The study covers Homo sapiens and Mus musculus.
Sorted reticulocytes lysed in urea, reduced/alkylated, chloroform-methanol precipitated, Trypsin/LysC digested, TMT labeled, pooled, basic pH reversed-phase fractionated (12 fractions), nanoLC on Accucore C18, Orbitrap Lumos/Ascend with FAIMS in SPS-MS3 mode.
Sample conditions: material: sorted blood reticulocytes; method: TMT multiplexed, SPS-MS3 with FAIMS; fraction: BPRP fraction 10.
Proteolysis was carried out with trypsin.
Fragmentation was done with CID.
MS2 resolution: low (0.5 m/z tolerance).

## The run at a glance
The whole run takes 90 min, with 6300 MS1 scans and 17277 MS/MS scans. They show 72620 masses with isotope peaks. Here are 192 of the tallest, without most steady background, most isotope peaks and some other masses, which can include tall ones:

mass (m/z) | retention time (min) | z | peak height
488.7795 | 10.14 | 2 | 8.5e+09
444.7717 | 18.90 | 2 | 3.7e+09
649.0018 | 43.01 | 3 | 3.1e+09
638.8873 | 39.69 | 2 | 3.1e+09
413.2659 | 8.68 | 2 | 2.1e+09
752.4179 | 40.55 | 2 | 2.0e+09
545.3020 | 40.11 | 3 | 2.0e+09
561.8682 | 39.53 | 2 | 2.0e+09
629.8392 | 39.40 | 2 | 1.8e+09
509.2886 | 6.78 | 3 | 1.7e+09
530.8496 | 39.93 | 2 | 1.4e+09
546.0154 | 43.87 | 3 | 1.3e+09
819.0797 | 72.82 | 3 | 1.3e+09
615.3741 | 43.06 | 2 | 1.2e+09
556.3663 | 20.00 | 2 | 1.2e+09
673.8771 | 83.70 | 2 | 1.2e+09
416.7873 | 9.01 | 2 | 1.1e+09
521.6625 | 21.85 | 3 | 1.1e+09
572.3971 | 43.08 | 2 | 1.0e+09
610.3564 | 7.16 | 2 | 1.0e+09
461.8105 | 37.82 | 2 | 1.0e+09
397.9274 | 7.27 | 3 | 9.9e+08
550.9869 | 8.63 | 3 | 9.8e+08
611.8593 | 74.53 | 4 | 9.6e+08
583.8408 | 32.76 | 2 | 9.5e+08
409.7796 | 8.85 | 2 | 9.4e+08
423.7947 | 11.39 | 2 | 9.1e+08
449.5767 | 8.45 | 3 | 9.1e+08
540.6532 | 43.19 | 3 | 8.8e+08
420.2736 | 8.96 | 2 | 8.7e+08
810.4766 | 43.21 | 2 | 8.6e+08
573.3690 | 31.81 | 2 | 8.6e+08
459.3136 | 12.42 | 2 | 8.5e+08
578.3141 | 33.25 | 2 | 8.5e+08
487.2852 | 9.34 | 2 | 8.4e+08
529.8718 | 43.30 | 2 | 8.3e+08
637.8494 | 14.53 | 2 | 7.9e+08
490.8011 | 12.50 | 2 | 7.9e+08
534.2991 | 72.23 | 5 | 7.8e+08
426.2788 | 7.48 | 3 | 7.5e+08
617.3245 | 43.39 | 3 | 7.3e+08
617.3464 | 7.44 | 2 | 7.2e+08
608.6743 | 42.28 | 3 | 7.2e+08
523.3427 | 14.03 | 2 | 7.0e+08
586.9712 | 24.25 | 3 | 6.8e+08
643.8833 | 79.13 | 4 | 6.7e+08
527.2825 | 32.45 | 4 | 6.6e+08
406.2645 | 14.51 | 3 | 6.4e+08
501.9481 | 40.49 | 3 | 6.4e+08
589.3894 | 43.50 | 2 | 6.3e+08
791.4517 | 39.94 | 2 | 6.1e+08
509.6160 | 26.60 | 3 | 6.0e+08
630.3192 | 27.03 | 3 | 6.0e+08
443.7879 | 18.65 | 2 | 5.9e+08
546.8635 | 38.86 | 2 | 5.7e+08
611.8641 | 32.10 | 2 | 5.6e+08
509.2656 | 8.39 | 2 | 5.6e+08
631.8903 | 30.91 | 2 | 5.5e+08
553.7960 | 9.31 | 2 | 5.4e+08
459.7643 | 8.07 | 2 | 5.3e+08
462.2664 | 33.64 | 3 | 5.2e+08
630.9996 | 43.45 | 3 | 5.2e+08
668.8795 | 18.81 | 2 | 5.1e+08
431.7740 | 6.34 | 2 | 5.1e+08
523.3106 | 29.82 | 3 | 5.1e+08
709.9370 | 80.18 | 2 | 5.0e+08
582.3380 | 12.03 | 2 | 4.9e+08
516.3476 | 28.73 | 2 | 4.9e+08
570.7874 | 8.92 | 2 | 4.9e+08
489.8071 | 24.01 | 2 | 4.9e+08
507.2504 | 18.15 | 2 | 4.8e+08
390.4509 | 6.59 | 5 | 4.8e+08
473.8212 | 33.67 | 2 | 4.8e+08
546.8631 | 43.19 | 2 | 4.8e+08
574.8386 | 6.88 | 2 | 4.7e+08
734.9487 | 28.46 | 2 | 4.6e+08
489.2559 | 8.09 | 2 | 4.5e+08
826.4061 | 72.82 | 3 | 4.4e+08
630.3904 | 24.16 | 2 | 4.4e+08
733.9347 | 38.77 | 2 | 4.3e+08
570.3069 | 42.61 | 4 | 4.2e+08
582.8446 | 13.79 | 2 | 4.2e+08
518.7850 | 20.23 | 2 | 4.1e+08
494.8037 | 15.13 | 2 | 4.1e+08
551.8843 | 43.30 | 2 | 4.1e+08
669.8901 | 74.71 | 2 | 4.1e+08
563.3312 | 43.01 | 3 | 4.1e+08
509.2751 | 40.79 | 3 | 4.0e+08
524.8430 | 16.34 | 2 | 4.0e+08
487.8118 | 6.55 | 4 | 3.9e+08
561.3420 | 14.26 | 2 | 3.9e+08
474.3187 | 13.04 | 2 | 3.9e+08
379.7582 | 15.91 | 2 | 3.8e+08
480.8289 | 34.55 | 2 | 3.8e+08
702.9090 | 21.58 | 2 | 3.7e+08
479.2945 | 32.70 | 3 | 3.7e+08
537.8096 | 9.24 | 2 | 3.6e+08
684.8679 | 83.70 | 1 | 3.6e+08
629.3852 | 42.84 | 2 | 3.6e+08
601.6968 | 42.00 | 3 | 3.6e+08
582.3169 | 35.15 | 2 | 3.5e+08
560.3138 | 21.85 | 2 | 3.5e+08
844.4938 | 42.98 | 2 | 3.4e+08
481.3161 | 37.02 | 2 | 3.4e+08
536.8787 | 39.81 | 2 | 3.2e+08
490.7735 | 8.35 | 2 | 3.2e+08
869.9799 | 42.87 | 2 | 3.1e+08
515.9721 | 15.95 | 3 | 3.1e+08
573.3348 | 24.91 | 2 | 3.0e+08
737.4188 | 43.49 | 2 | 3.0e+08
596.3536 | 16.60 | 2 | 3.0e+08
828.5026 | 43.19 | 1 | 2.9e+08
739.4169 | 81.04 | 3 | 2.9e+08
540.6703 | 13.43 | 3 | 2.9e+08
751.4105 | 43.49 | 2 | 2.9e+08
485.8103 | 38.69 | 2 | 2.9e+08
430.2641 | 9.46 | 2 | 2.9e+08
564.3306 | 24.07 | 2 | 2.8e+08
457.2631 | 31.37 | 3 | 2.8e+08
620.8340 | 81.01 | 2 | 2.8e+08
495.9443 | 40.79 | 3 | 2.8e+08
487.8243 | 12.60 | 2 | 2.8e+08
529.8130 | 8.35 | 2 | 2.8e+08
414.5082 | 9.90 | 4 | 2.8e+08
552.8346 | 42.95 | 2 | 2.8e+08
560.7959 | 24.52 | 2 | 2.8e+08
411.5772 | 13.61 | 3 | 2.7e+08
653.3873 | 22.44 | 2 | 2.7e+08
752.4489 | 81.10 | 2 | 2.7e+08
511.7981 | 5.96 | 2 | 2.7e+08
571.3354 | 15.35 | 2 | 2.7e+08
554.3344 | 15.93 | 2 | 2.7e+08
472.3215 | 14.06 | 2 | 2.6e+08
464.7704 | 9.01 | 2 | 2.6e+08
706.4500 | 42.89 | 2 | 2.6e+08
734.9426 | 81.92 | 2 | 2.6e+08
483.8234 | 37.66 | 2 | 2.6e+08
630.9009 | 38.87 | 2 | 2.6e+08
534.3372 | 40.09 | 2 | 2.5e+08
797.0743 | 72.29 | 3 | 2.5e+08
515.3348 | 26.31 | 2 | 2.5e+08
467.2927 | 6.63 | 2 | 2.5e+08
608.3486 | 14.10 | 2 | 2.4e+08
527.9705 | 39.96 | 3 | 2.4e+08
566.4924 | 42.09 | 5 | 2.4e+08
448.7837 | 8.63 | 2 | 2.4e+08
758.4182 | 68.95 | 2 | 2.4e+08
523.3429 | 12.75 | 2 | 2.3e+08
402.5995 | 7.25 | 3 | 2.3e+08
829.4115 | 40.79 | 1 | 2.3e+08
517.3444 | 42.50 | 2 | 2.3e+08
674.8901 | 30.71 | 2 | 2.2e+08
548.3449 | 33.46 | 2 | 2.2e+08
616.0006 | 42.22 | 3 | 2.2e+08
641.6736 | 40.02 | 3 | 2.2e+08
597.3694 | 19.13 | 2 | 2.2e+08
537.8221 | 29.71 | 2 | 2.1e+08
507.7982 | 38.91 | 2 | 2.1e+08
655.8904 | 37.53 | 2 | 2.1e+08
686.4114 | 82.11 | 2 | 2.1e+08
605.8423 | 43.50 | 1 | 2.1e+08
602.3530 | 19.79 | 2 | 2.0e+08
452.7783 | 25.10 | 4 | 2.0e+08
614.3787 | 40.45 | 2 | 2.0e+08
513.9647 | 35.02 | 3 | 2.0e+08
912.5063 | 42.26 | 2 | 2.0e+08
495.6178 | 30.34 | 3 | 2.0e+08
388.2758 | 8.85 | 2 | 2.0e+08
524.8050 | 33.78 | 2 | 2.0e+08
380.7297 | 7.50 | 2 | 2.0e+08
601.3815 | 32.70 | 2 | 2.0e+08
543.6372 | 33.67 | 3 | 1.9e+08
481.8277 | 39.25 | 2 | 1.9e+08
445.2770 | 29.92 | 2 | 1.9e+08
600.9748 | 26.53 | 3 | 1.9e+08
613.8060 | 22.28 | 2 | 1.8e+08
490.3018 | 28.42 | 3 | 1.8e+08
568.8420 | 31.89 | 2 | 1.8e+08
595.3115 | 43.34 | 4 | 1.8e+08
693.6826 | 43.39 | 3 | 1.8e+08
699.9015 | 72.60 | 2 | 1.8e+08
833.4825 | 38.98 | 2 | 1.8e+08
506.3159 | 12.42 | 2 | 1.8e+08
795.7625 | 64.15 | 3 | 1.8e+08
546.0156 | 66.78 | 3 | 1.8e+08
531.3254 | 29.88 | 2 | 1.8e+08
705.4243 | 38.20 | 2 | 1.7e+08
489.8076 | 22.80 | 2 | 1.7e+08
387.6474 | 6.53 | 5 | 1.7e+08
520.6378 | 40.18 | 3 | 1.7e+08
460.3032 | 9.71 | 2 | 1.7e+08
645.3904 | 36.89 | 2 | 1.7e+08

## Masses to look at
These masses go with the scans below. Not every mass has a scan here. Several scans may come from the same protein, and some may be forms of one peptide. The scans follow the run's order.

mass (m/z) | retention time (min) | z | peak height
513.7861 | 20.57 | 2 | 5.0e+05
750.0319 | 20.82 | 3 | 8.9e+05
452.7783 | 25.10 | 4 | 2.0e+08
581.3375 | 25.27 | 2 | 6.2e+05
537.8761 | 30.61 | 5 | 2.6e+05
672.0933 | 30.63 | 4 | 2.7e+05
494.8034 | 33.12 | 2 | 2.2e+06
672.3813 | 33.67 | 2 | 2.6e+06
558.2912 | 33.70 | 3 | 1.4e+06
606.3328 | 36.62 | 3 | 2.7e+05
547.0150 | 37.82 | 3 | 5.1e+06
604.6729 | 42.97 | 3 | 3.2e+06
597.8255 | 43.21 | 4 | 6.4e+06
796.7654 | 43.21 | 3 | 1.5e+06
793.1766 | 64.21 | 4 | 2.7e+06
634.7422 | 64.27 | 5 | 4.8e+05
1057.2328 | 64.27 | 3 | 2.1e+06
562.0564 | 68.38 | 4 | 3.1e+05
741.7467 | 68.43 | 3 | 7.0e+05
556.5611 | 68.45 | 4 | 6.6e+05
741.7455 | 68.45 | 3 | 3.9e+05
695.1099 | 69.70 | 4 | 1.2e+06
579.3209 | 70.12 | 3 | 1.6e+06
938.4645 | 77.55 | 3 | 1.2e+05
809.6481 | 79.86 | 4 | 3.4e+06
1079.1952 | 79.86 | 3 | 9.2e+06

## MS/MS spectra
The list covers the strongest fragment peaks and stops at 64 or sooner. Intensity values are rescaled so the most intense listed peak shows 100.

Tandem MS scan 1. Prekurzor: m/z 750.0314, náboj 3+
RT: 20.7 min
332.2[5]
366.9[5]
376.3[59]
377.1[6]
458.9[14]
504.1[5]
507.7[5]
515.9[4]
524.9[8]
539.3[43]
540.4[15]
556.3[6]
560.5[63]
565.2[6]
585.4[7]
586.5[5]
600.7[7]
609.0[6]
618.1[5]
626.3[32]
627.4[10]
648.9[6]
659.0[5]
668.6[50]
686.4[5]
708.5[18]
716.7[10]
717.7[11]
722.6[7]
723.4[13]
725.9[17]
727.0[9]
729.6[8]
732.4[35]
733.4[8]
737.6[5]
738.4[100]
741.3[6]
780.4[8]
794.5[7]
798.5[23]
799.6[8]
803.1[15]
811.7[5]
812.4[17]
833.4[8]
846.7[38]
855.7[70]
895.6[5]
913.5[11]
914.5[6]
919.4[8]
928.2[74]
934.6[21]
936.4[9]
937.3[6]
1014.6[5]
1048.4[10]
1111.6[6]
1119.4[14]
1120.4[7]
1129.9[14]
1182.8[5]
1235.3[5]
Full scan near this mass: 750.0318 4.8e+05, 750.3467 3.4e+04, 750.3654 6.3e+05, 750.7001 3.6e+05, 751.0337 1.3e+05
Sequences that fit:
* [TMT6plex]-GLGQM[Oxidation]TTNADTDGDSYK[TMT6plex], 99%
Fragment assignments: 376.3 is y1 | 539.3 is y2 | 626.3 is y3 | 741.3 is y4 | 798.5 is y5 | 913.5 is y6 | 1014.6 is y7 | 507.7 is y7²⁺ | 565.2 is y8²⁺ | 708.5 is y11²⁺ | 585.4 is b4 | 732.4 is b5 | 833.4 is b6 | 934.6 is b7 | 1048.4 is b8 | 524.9 is b8²⁺ | 1119.4 is b9 | 560.5 is b9²⁺ | 668.6 is b11²⁺ | 725.9 is b12²⁺ | 855.7 is b15²⁺ | 723.4 is y4-H2O | 780.4 is y5-H2O | 515.9 is b8-H2O²⁺ | 716.7 is b12-H2O²⁺ | 803.1 is b14-H2O²⁺ | 846.7 is b15-H2O²⁺ | 928.2 is b16-H2O²⁺ | 377.1 is y1+i | 540.4 is y2+i | 627.4 is y3+i | 733.4 is b5+i | 799.6 is y5+i | 914.5 is y6+i | 1120.4 is b9+i

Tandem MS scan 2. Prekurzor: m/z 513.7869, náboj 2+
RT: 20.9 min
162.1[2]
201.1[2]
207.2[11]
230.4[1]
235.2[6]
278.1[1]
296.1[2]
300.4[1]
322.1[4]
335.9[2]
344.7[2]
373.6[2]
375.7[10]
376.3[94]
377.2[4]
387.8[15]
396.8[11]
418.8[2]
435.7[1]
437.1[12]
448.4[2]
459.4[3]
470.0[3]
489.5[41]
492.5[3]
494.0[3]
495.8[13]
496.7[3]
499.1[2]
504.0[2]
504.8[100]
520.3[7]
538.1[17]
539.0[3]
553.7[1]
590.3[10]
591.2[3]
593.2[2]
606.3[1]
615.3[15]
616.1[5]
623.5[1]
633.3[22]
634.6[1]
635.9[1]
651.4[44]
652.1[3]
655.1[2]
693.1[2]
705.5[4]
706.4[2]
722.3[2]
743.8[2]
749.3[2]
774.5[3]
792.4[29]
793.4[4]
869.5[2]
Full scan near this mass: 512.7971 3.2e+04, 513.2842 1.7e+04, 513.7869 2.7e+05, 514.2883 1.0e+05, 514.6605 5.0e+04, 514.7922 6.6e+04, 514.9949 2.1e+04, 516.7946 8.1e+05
Sequences that fit:
* SFSDTLK[TMT6plex], 99%
Fragment assignments: 376.3 is y1 | 489.5 is y2 | 590.3 is y3 | 705.5 is y4 | 792.4 is y5 | 396.8 is y5²⁺ | 235.2 is b2 | 322.1 is b3 | 437.1 is b4 | 538.1 is b5 | 651.4 is b6 | 774.5 is y5-H2O | 387.8 is y5-H2O²⁺ | 520.3 is b5-H2O | 633.3 is b6-H2O | 207.2 is a2 | 504.8 is precursor-H2O²⁺ | 377.2 is y1+i | 539.0 is b5+i | 591.2 is y3+i | 706.4 is y4+i | 793.4 is y5+i

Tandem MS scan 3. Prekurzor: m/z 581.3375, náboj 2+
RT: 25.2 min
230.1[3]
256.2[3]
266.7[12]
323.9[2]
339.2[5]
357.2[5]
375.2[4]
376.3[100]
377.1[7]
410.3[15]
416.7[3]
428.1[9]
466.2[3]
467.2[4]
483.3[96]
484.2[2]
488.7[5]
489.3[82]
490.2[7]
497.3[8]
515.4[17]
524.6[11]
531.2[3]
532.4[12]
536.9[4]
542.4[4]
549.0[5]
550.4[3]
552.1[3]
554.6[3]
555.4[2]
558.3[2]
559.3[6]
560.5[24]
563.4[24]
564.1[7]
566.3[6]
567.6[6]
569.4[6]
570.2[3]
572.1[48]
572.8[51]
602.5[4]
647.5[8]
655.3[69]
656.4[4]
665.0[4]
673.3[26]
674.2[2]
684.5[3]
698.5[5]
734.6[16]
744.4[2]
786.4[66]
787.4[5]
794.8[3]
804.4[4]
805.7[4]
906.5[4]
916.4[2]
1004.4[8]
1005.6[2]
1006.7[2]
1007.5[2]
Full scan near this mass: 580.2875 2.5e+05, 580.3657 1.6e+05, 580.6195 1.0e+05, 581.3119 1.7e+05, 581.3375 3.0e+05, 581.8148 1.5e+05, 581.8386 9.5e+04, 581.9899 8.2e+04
Sequences that fit:
* [Acetyl]-AAATASSALK[TMT6plex], 99%
Fragment assignments: 376.3 is y1 | 489.3 is y2 | 560.5 is y3 | 647.5 is y4 | 734.6 is y5 | 805.7 is y6 | 906.5 is y7 | 256.2 is b3 | 357.2 is b4 | 428.1 is b5 | 515.4 is b6 | 673.3 is b8 | 786.4 is b9 | 339.2 is b4-H2O | 410.3 is b5-H2O | 497.3 is b6-H2O | 655.3 is b8-H2O | 572.8 is precursor-H2O²⁺ | 490.2 is y2+i | 656.4 is b8-H2O+i | 674.2 is b8+i

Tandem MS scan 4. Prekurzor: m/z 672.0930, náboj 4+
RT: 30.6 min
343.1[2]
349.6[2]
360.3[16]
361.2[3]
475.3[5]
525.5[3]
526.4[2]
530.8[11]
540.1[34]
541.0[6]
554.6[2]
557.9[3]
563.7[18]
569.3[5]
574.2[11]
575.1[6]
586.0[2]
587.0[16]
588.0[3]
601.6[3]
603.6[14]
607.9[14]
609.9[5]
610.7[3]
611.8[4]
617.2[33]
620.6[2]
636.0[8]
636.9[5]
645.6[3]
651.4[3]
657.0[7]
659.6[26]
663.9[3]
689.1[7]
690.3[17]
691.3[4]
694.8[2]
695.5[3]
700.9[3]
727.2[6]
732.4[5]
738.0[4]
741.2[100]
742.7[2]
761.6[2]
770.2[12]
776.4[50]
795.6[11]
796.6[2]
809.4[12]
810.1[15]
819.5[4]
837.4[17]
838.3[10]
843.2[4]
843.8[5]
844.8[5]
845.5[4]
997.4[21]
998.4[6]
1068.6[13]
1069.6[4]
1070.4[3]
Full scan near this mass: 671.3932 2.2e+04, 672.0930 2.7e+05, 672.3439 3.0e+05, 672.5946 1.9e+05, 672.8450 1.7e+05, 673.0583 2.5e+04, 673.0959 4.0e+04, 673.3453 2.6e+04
Sequences that fit:
* [TMT6plex]-LVVRPHTDAVYHAC[Carbamidomethyl]FSQDGQR, 99%
Fragment assignments: 360.3 is y3 | 475.3 is y4 | 690.3 is y6 | 837.4 is y7 | 997.4 is y8 | 1068.6 is y9 | 603.6 is y10²⁺ | 770.2 is y13²⁺ | 609.9 is b9²⁺ | 659.6 is b10²⁺ | 741.2 is b11²⁺ | 809.4 is b12²⁺ | 540.1 is b12³⁺ | 563.7 is b13³⁺ | 617.2 is b14³⁺ | 776.4 is b18³⁺ | 361.2 is y3+i | 691.3 is y6+i | 838.3 is y7+i | 998.4 is y8+i | 1069.6 is y9+i

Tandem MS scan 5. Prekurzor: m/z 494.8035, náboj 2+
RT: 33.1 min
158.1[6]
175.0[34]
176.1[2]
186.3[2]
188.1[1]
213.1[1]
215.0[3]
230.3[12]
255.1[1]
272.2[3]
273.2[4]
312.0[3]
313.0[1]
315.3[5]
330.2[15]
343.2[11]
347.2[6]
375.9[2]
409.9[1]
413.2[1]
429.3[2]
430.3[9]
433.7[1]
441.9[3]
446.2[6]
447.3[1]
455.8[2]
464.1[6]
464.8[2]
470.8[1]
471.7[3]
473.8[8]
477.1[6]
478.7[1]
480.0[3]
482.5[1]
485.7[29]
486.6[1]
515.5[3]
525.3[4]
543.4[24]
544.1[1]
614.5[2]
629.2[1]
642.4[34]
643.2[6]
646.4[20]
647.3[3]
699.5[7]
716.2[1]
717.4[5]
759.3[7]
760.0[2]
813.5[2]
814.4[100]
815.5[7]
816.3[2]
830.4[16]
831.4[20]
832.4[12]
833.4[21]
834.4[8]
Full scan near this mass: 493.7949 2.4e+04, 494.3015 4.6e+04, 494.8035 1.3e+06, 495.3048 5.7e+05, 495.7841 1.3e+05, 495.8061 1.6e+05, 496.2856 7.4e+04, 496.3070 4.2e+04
Sequences that fit:
* [TMT6plex]-LSLVGDR, 98%
Fragment assignments: 175.0 is y1 | 347.2 is y3 | 446.2 is y4 | 646.4 is y6 | 343.2 is b1 | 430.3 is b2 | 543.4 is b3 | 642.4 is b4 | 699.5 is b5 | 814.4 is b6 | 158.1 is y1-NH3 | 272.2 is y2-H2O | 273.2 is y2-NH3 | 330.2 is y3-NH3 | 525.3 is b3-H2O | 315.3 is a1 | 515.5 is a3 | 485.7 is precursor-H2O²⁺ | 447.3 is y4+i | 643.2 is b4+i | 647.3 is y6+i | 815.5 is b6+i

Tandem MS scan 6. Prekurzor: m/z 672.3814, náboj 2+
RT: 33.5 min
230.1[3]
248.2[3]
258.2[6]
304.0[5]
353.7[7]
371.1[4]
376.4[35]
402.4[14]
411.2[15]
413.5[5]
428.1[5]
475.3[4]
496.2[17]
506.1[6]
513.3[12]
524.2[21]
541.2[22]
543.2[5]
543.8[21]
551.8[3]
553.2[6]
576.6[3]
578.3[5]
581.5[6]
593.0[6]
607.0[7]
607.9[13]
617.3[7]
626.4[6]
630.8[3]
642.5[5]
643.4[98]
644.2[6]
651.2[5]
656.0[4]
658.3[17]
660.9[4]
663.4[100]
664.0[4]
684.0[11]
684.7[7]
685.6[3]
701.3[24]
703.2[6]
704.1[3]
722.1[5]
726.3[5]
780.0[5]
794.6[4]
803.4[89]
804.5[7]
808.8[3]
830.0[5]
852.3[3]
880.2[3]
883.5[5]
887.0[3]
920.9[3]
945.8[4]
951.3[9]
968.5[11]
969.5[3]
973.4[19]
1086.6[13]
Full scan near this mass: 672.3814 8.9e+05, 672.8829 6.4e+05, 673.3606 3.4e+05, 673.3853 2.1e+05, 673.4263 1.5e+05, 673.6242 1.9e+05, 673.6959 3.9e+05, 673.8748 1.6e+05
Sequences that fit:
* QELGIC[Carbamidomethyl]PAVK[TMT6plex], 99%
Fragment assignments: 376.4 is y1 | 475.3 is y2 | 643.4 is y4 | 803.4 is y5 | 402.4 is y5²⁺ | 973.4 is y7 | 1086.6 is y8 | 543.8 is y8²⁺ | 258.2 is b2 | 371.1 is b3 | 428.1 is b4 | 541.2 is b5 | 701.3 is b6 | 968.5 is b9 | 626.4 is y4-NH3 | 411.2 is b4-NH3 | 524.2 is b5-NH3 | 852.3 is b8-NH3 | 230.1 is a2 | 513.3 is a5 | 663.4 is precursor-H2O²⁺ | 644.2 is y4+i | 804.5 is y5+i | 969.5 is b9+i

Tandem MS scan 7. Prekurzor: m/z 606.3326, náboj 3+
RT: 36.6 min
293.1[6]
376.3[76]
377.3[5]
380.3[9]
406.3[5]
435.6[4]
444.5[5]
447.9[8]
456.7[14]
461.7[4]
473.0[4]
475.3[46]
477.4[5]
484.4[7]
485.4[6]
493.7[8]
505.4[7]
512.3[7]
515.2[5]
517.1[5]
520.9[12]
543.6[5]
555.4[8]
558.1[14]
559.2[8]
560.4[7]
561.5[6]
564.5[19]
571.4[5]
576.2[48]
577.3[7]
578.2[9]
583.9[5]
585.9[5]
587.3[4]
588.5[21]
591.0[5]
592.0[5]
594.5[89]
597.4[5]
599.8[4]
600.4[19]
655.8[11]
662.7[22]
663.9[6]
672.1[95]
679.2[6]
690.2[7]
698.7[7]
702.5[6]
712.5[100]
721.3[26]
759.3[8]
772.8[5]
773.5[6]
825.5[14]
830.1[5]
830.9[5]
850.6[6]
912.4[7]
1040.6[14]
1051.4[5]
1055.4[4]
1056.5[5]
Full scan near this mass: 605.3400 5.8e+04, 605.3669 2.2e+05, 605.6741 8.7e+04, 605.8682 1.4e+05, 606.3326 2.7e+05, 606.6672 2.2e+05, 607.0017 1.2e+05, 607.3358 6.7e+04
Sequences that fit:
* [TMT6plex]-FVADYSQSNTVK[TMT6plex], 99%
Fragment assignments: 376.3 is y1 | 475.3 is y2 | 578.2 is y8²⁺ | 825.5 is b5 | 456.7 is b6²⁺ | 1040.6 is b7 | 520.9 is b7²⁺ | 564.5 is b8²⁺ | 672.1 is b10²⁺ | 447.9 is b6-H2O²⁺ | 555.4 is b8-H2O²⁺ | 721.3 is y11²⁺ or b11²⁺ | 600.4 is precursor-H2O³⁺

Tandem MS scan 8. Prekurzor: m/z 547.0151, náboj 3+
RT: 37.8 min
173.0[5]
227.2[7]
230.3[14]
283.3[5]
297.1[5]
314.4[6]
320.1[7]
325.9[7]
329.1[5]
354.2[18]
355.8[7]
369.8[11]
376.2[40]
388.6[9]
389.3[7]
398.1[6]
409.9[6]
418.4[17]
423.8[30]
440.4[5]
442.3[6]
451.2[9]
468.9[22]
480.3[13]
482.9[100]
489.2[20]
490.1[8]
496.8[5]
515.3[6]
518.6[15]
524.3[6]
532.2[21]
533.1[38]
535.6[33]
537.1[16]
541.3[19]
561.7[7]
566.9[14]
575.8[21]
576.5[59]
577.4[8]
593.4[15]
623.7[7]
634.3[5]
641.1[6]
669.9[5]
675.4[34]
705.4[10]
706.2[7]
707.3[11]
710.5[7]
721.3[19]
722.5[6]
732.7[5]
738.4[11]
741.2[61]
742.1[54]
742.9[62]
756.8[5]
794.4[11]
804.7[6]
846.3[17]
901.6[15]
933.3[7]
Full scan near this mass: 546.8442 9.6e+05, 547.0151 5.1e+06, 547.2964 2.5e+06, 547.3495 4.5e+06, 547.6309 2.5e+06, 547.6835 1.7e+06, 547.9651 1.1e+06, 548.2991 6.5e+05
Sequences that fit:
* [TMT6plex]-ARPLAPEVSIK[TMT6plex], 99%
Fragment assignments: 376.2 is y1 | 489.2 is y2 | 576.5 is y3 | 675.4 is y4 | 901.6 is y6 | 451.2 is y6²⁺ | 669.9 is y10²⁺ | 738.4 is b5 | 369.8 is b5²⁺ | 418.4 is b6²⁺ | 482.9 is b7²⁺ | 532.2 is b8²⁺ | 575.8 is b9²⁺ | 566.9 is b9-H2O²⁺ | 541.3 is precursor-H2O³⁺ | 490.1 is y2+i | 577.4 is y3+i

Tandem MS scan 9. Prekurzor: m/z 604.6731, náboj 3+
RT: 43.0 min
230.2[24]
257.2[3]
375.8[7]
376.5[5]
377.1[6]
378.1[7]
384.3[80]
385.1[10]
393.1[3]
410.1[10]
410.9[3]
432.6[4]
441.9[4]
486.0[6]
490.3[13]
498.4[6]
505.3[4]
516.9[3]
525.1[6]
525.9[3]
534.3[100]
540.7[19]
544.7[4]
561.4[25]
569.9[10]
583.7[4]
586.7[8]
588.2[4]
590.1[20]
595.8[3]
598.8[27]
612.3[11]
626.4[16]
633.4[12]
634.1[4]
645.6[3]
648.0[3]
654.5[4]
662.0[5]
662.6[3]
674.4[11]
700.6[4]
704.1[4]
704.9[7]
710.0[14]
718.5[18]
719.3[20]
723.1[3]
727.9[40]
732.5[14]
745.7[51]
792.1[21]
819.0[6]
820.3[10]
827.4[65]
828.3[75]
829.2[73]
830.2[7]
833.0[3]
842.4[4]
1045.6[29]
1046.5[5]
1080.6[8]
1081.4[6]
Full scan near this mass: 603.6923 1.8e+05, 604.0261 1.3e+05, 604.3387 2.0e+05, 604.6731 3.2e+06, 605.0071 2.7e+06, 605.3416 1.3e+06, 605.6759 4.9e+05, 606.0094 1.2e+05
Sequences that fit:
* [TMT6plex]-FQQVPTDALANK[TMT6plex] and a sodium ion in place of a proton (+21.982 Da), position not fixed by the fragments, 90%
Fragment assignments: 490.3 is y2 | 561.4 is y3 | 674.4 is y4 | 745.7 is y5 | 441.9 is y6²⁺ | 1080.6 is y8 | 540.7 is y8²⁺ | 654.5 is y10²⁺ | 718.5 is y11²⁺ | 505.3 is b2 | 633.4 is b3 | 732.5 is b4 | 534.3 is b7²⁺ | 569.9 is b8²⁺ | 626.4 is b9²⁺ | 662.0 is b10²⁺ | 719.3 is b11²⁺ | 598.8 is precursor-H2O³⁺ | 1081.4 is y8+i

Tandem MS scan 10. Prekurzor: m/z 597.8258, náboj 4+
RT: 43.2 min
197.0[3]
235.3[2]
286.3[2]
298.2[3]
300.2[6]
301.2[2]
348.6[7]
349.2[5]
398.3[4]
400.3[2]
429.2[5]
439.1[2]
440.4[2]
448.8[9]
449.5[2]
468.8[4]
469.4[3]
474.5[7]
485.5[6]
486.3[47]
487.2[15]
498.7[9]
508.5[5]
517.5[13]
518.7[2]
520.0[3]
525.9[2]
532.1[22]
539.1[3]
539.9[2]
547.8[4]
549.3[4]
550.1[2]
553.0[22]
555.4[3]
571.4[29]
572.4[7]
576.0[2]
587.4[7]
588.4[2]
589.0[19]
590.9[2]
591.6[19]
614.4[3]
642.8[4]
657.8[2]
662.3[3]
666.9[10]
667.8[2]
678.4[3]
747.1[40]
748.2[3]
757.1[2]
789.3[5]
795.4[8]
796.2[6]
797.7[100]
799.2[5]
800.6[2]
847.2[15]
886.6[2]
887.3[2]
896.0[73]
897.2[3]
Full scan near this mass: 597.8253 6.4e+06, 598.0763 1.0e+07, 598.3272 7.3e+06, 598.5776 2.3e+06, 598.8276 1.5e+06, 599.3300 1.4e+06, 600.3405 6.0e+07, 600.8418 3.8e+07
Sequences that fit:
* [TMT6plex]-AQGLPVTC[Carbamidomethyl]EVAPHHLFLNR, 99%
Fragment assignments: 549.3 is y4 | 662.3 is y5 | 517.5 is y8²⁺ | 553.0 is y9²⁺ | 666.9 is y11²⁺ | 747.1 is y12²⁺ | 498.7 is y12³⁺ | 797.7 is y13²⁺ | 847.2 is y14²⁺ | 896.0 is y15²⁺ | 429.2 is b2 | 486.3 is b3 | 448.8 is b7²⁺ | 642.8 is b10²⁺ | 571.4 is a4 | 532.1 is y13³⁺ or y4-NH3 | 591.6 is y15-H2O³⁺ or y15-NH3³⁺ | 487.2 is b3+i

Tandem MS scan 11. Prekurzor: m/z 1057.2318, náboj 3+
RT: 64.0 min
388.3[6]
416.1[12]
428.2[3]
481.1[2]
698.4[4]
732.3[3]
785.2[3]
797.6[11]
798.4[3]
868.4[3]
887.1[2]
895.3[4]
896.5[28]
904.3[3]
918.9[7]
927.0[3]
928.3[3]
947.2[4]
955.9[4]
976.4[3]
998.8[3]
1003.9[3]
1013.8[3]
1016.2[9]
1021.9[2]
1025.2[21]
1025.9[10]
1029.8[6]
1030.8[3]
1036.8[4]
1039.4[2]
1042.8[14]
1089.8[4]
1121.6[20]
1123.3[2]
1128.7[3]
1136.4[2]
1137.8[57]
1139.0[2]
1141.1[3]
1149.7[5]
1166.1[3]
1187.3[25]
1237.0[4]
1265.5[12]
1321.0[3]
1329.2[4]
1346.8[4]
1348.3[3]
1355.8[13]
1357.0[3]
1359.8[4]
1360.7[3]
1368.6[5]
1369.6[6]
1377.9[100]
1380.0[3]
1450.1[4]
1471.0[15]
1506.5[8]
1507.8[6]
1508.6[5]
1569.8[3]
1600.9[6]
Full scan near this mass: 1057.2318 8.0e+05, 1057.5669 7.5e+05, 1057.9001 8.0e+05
Sequences that fit:
* [TMT6plex]-WPQGVVPQPPPSTPATTEITTTPERPR, 90%
Fragment assignments: 428.2 is y3 | 1569.8 is y14 | 1025.2 is y19²⁺ | 1137.8 is y21²⁺ | 1187.3 is y22²⁺ | 1237.0 is y23²⁺ | 1265.5 is y24²⁺ | 1329.2 is y25²⁺ | 1377.9 is y26²⁺ | 416.1 is b1 | 698.4 is b4 | 797.6 is b5 | 896.5 is b6 | 1121.6 is b8 | 1600.9 is b13 | 1450.1 is b25²⁺ | 1016.2 is y19-H2O²⁺ | 388.3 is a1

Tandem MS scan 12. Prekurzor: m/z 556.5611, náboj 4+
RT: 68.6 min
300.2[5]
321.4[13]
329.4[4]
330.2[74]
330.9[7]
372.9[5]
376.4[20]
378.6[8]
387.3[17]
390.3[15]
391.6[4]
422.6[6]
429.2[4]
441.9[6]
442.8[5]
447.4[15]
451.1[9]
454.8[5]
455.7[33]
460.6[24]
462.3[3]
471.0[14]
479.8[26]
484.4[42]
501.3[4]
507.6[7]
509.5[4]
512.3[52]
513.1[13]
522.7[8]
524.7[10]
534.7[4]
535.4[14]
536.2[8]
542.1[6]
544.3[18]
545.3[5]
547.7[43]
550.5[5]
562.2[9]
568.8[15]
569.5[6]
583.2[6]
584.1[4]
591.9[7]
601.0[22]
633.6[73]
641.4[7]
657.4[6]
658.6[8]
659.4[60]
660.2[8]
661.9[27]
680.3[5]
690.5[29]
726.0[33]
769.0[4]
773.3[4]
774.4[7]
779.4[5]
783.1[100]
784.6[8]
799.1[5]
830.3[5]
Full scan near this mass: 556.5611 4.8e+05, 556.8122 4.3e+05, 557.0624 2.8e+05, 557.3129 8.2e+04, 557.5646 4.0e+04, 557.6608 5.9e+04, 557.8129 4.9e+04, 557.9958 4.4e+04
Sequences that fit:
* [TMT6plex]-HEIAVMLLEGGANPDAK[TMT6plex], 99%
Fragment assignments: 376.4 is y1 | 447.4 is y2 | 562.2 is y3 | 659.4 is y4 | 330.2 is y4²⁺ | 387.3 is y5²⁺ | 479.8 is y8²⁺ | 601.0 is y10²⁺ | 657.4 is y11²⁺ | 680.3 is b4 | 390.3 is b5²⁺ | 455.7 is b6²⁺ | 512.3 is b7²⁺ | 568.8 is b8²⁺ | 633.6 is b9²⁺ | 661.9 is b10²⁺ | 690.5 is b11²⁺ | 726.0 is b12²⁺ | 783.1 is b13²⁺ | 471.0 is y8-H2O²⁺ | 544.3 is y9²⁺ or y3-H2O | 660.2 is y4+i

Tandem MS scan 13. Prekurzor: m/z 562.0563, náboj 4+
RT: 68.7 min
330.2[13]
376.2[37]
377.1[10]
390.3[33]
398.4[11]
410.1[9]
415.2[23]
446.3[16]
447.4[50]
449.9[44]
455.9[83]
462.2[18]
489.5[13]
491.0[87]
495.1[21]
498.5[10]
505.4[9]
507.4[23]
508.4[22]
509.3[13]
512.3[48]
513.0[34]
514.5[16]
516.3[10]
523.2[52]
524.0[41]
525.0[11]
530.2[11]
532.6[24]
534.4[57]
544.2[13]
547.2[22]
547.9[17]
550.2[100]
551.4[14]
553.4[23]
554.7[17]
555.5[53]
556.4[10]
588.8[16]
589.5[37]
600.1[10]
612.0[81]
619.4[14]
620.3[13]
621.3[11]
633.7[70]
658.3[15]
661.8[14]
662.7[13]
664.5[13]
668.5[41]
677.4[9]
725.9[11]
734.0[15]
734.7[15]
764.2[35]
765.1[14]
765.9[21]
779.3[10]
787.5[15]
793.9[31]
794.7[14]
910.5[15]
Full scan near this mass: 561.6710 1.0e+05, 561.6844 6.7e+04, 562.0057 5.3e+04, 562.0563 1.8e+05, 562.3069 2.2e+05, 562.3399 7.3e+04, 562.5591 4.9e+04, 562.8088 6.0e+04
Sequences that fit: not identified

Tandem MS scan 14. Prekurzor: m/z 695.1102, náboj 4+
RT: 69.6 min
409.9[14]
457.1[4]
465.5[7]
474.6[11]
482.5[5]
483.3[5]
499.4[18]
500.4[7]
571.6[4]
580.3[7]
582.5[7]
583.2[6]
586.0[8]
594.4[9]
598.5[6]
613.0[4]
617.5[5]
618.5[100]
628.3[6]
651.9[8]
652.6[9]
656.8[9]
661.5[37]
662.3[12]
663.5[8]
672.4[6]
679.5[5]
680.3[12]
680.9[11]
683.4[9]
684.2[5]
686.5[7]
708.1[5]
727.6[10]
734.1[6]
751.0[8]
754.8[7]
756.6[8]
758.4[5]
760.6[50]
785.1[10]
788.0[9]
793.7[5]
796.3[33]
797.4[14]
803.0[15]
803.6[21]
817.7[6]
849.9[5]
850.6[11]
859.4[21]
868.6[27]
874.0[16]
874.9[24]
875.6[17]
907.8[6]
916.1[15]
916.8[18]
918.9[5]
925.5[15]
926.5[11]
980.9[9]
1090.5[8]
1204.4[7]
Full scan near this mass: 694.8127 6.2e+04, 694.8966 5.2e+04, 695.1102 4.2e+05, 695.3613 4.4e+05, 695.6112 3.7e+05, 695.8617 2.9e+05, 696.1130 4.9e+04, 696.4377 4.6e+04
Sequences that fit:
* [TMT6plex]-VLRPPGGGSNFSLGFDEPAEQPVR and a sodium ion in place of a proton (+21.982 Da), position not fixed by the fragments, 40%
Fragment assignments: 499.4 is y4 | 409.9 is y7²⁺ | 474.6 is y8²⁺ | 734.1 is y13²⁺ | 1090.5 is y21²⁺ | 598.5 is b3 | 756.6 is b13²⁺ | 785.1 is b14²⁺ | 916.1 is b16²⁺ | 980.9 is b17²⁺ | 500.4 is y4+i

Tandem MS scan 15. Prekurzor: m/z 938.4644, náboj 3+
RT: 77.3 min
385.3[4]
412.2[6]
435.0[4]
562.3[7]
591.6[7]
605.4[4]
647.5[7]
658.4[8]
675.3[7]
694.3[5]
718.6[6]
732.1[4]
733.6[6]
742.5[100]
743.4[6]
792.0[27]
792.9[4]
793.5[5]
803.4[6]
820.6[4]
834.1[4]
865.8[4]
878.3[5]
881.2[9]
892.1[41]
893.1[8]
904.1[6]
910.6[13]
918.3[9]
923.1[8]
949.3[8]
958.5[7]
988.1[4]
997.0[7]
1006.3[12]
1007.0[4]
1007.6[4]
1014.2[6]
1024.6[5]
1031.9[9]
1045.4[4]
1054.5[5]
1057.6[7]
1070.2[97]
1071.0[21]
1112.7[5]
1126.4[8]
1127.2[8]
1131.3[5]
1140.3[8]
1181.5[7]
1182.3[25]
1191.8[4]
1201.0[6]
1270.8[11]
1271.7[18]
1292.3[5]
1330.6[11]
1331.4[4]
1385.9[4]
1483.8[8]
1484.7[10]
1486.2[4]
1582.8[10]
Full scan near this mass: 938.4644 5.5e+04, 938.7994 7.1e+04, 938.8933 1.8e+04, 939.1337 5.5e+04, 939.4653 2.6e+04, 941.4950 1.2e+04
Sequences that fit:
* C[Carbamidomethyl]LC[Carbamidomethyl]QLGAEVTVVPWDHELDSQK[TMT6plex], 99%
Fragment assignments: 591.6 is y3 | 1483.8 is y10 | 742.5 is y10²⁺ | 1582.8 is y11 | 792.0 is y11²⁺ | 892.1 is y13²⁺ | 1006.3 is y15²⁺ | 1070.2 is y17²⁺ | 1126.4 is y18²⁺ | 1270.8 is y20²⁺ | 562.3 is b4 | 675.3 is b5 | 803.4 is b7 | 1330.6 is b12 | 1054.5 is b18²⁺ | 658.4 is b5-NH3 | 1331.4 is b12+i

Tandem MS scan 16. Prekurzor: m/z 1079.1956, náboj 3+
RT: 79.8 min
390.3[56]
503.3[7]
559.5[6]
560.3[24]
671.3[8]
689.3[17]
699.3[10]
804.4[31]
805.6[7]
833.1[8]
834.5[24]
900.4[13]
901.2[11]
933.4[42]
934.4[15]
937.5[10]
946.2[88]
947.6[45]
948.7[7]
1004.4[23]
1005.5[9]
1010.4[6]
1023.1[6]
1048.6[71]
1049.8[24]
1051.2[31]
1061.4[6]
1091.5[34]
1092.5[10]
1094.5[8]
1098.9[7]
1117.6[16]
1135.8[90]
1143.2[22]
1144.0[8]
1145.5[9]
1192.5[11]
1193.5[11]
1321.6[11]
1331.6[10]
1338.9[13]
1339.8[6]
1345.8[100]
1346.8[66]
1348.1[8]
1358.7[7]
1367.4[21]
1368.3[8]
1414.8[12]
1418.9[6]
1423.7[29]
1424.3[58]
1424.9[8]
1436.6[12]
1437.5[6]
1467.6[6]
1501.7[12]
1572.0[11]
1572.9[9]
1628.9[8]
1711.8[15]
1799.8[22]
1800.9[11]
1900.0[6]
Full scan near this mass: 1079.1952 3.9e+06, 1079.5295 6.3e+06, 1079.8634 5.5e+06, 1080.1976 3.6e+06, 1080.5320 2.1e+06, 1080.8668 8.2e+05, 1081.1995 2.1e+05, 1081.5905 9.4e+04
Sequences that fit:
* [TMT6plex]-VLDNYLTSPLPEEVDETSAEDEGISQR, 99%
Fragment assignments: 390.3 is y3 | 503.3 is y4 | 560.3 is y5 | 689.3 is y6 | 804.4 is y7 | 933.4 is y8 | 1004.4 is y9 | 1091.5 is y10 | 1192.5 is y11 | 1321.6 is y12 | 1436.6 is y13 | 833.1 is y15²⁺ | 946.2 is y17²⁺ | 1051.2 is y19²⁺ | 1094.5 is y20²⁺ | 1145.5 is y21²⁺ | 834.5 is b5 | 947.6 is b6 | 1048.6 is b7 | 1345.8 is b10 | 1799.8 is b14 | 900.4 is b14²⁺ | 1338.9 is b22²⁺ | 1367.4 is b23²⁺ | 1423.7 is b24²⁺ | 1117.6 is b8-H2O | 1424.9 is b11-H2O | 1143.2 is b19-H2O²⁺ | 1331.6 is y24-NH3²⁺ or y24-H2O²⁺ | 1414.8 is a11 or b24-H2O²⁺ | 805.6 is y7+i | 934.4 is y8+i | 948.7 is b6+i | 1005.5 is y9+i | 1092.5 is y10+i | 1346.8 is b10+i | 1437.5 is y13+i | 1800.9 is b14+i

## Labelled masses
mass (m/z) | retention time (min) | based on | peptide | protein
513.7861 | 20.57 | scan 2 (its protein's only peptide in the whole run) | SFSDTLK[TMT6plex] | Pdcd10 (rests on one peptide)
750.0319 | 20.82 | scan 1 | [TMT6plex]-GLGQM[Oxidation]TTNADTDGDSYK[TMT6plex] | Add2
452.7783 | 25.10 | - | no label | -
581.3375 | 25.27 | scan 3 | [Acetyl]-AAATASSALK[TMT6plex] | Cog1
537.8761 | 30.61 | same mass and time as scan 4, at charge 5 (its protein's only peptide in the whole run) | [TMT6plex]-LVVRPHTDAVYHAC[Carbamidomethyl]FSQDGQR | Apaf1 (rests on one peptide)
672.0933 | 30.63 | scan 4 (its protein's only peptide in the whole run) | [TMT6plex]-LVVRPHTDAVYHAC[Carbamidomethyl]FSQDGQR | Apaf1 (rests on one peptide)
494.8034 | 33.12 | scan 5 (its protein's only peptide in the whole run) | [TMT6plex]-LSLVGDR | Fryl (rests on one peptide)
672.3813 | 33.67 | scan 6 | QELGIC[Carbamidomethyl]PAVK[TMT6plex] | Cad
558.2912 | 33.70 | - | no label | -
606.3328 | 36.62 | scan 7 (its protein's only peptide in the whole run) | [TMT6plex]-FVADYSQSNTVK[TMT6plex] | Slc25a44 (rests on one peptide)
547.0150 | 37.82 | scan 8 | [TMT6plex]-ARPLAPEVSIK[TMT6plex] | Cad
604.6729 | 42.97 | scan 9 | [TMT6plex]-FQQVPTDALANK[TMT6plex] + a sodium ion in place of a proton (+21.982 Da) (site open) | Larp1
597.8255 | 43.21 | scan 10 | [TMT6plex]-AQGLPVTC[Carbamidomethyl]EVAPHHLFLNR | Cad
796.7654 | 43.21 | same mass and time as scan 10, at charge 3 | [TMT6plex]-AQGLPVTC[Carbamidomethyl]EVAPHHLFLNR | Cad
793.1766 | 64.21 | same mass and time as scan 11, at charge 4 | [TMT6plex]-WPQGVVPQPPPSTPATTEITTTPERPR | Cad
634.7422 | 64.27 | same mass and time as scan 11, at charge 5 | [TMT6plex]-WPQGVVPQPPPSTPATTEITTTPERPR | Cad
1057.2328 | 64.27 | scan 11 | [TMT6plex]-WPQGVVPQPPPSTPATTEITTTPERPR | Cad
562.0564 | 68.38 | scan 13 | no label | -
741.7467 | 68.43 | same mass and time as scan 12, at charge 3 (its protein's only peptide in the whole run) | [TMT6plex]-HEIAVMLLEGGANPDAK[TMT6plex] | Psmd10 (rests on one peptide)
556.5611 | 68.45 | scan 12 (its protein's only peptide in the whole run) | [TMT6plex]-HEIAVMLLEGGANPDAK[TMT6plex] | Psmd10 (rests on one peptide)
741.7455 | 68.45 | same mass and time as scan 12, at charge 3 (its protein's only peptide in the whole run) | [TMT6plex]-HEIAVMLLEGGANPDAK[TMT6plex] | Psmd10 (rests on one peptide)
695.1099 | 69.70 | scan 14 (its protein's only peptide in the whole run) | [TMT6plex]-VLRPPGGGSNFSLGFDEPAEQPVR and a sodium ion in place of a proton (+21.982 Da), position not fixed by the fragments (only a guess) | Jpt1, if the peptide is right (rests on one peptide)
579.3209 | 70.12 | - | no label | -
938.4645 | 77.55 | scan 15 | C[Carbamidomethyl]LC[Carbamidomethyl]QLGAEVTVVPWDHELDSQK[TMT6plex] | Cad
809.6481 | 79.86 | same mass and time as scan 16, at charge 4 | [TMT6plex]-VLDNYLTSPLPEEVDETSAEDEGISQR | Clic1
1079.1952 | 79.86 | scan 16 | [TMT6plex]-VLDNYLTSPLPEEVDETSAEDEGISQR | Clic1

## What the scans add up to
- Scans 6, 8, 10, 11 and 15: 5 peptides of Multifunctional protein CAD (Cad, B2RQC6). These scans cover residues 155-165, 192-213, 892-901, 1629-1647 and 1812-1838 of its 2225 residues.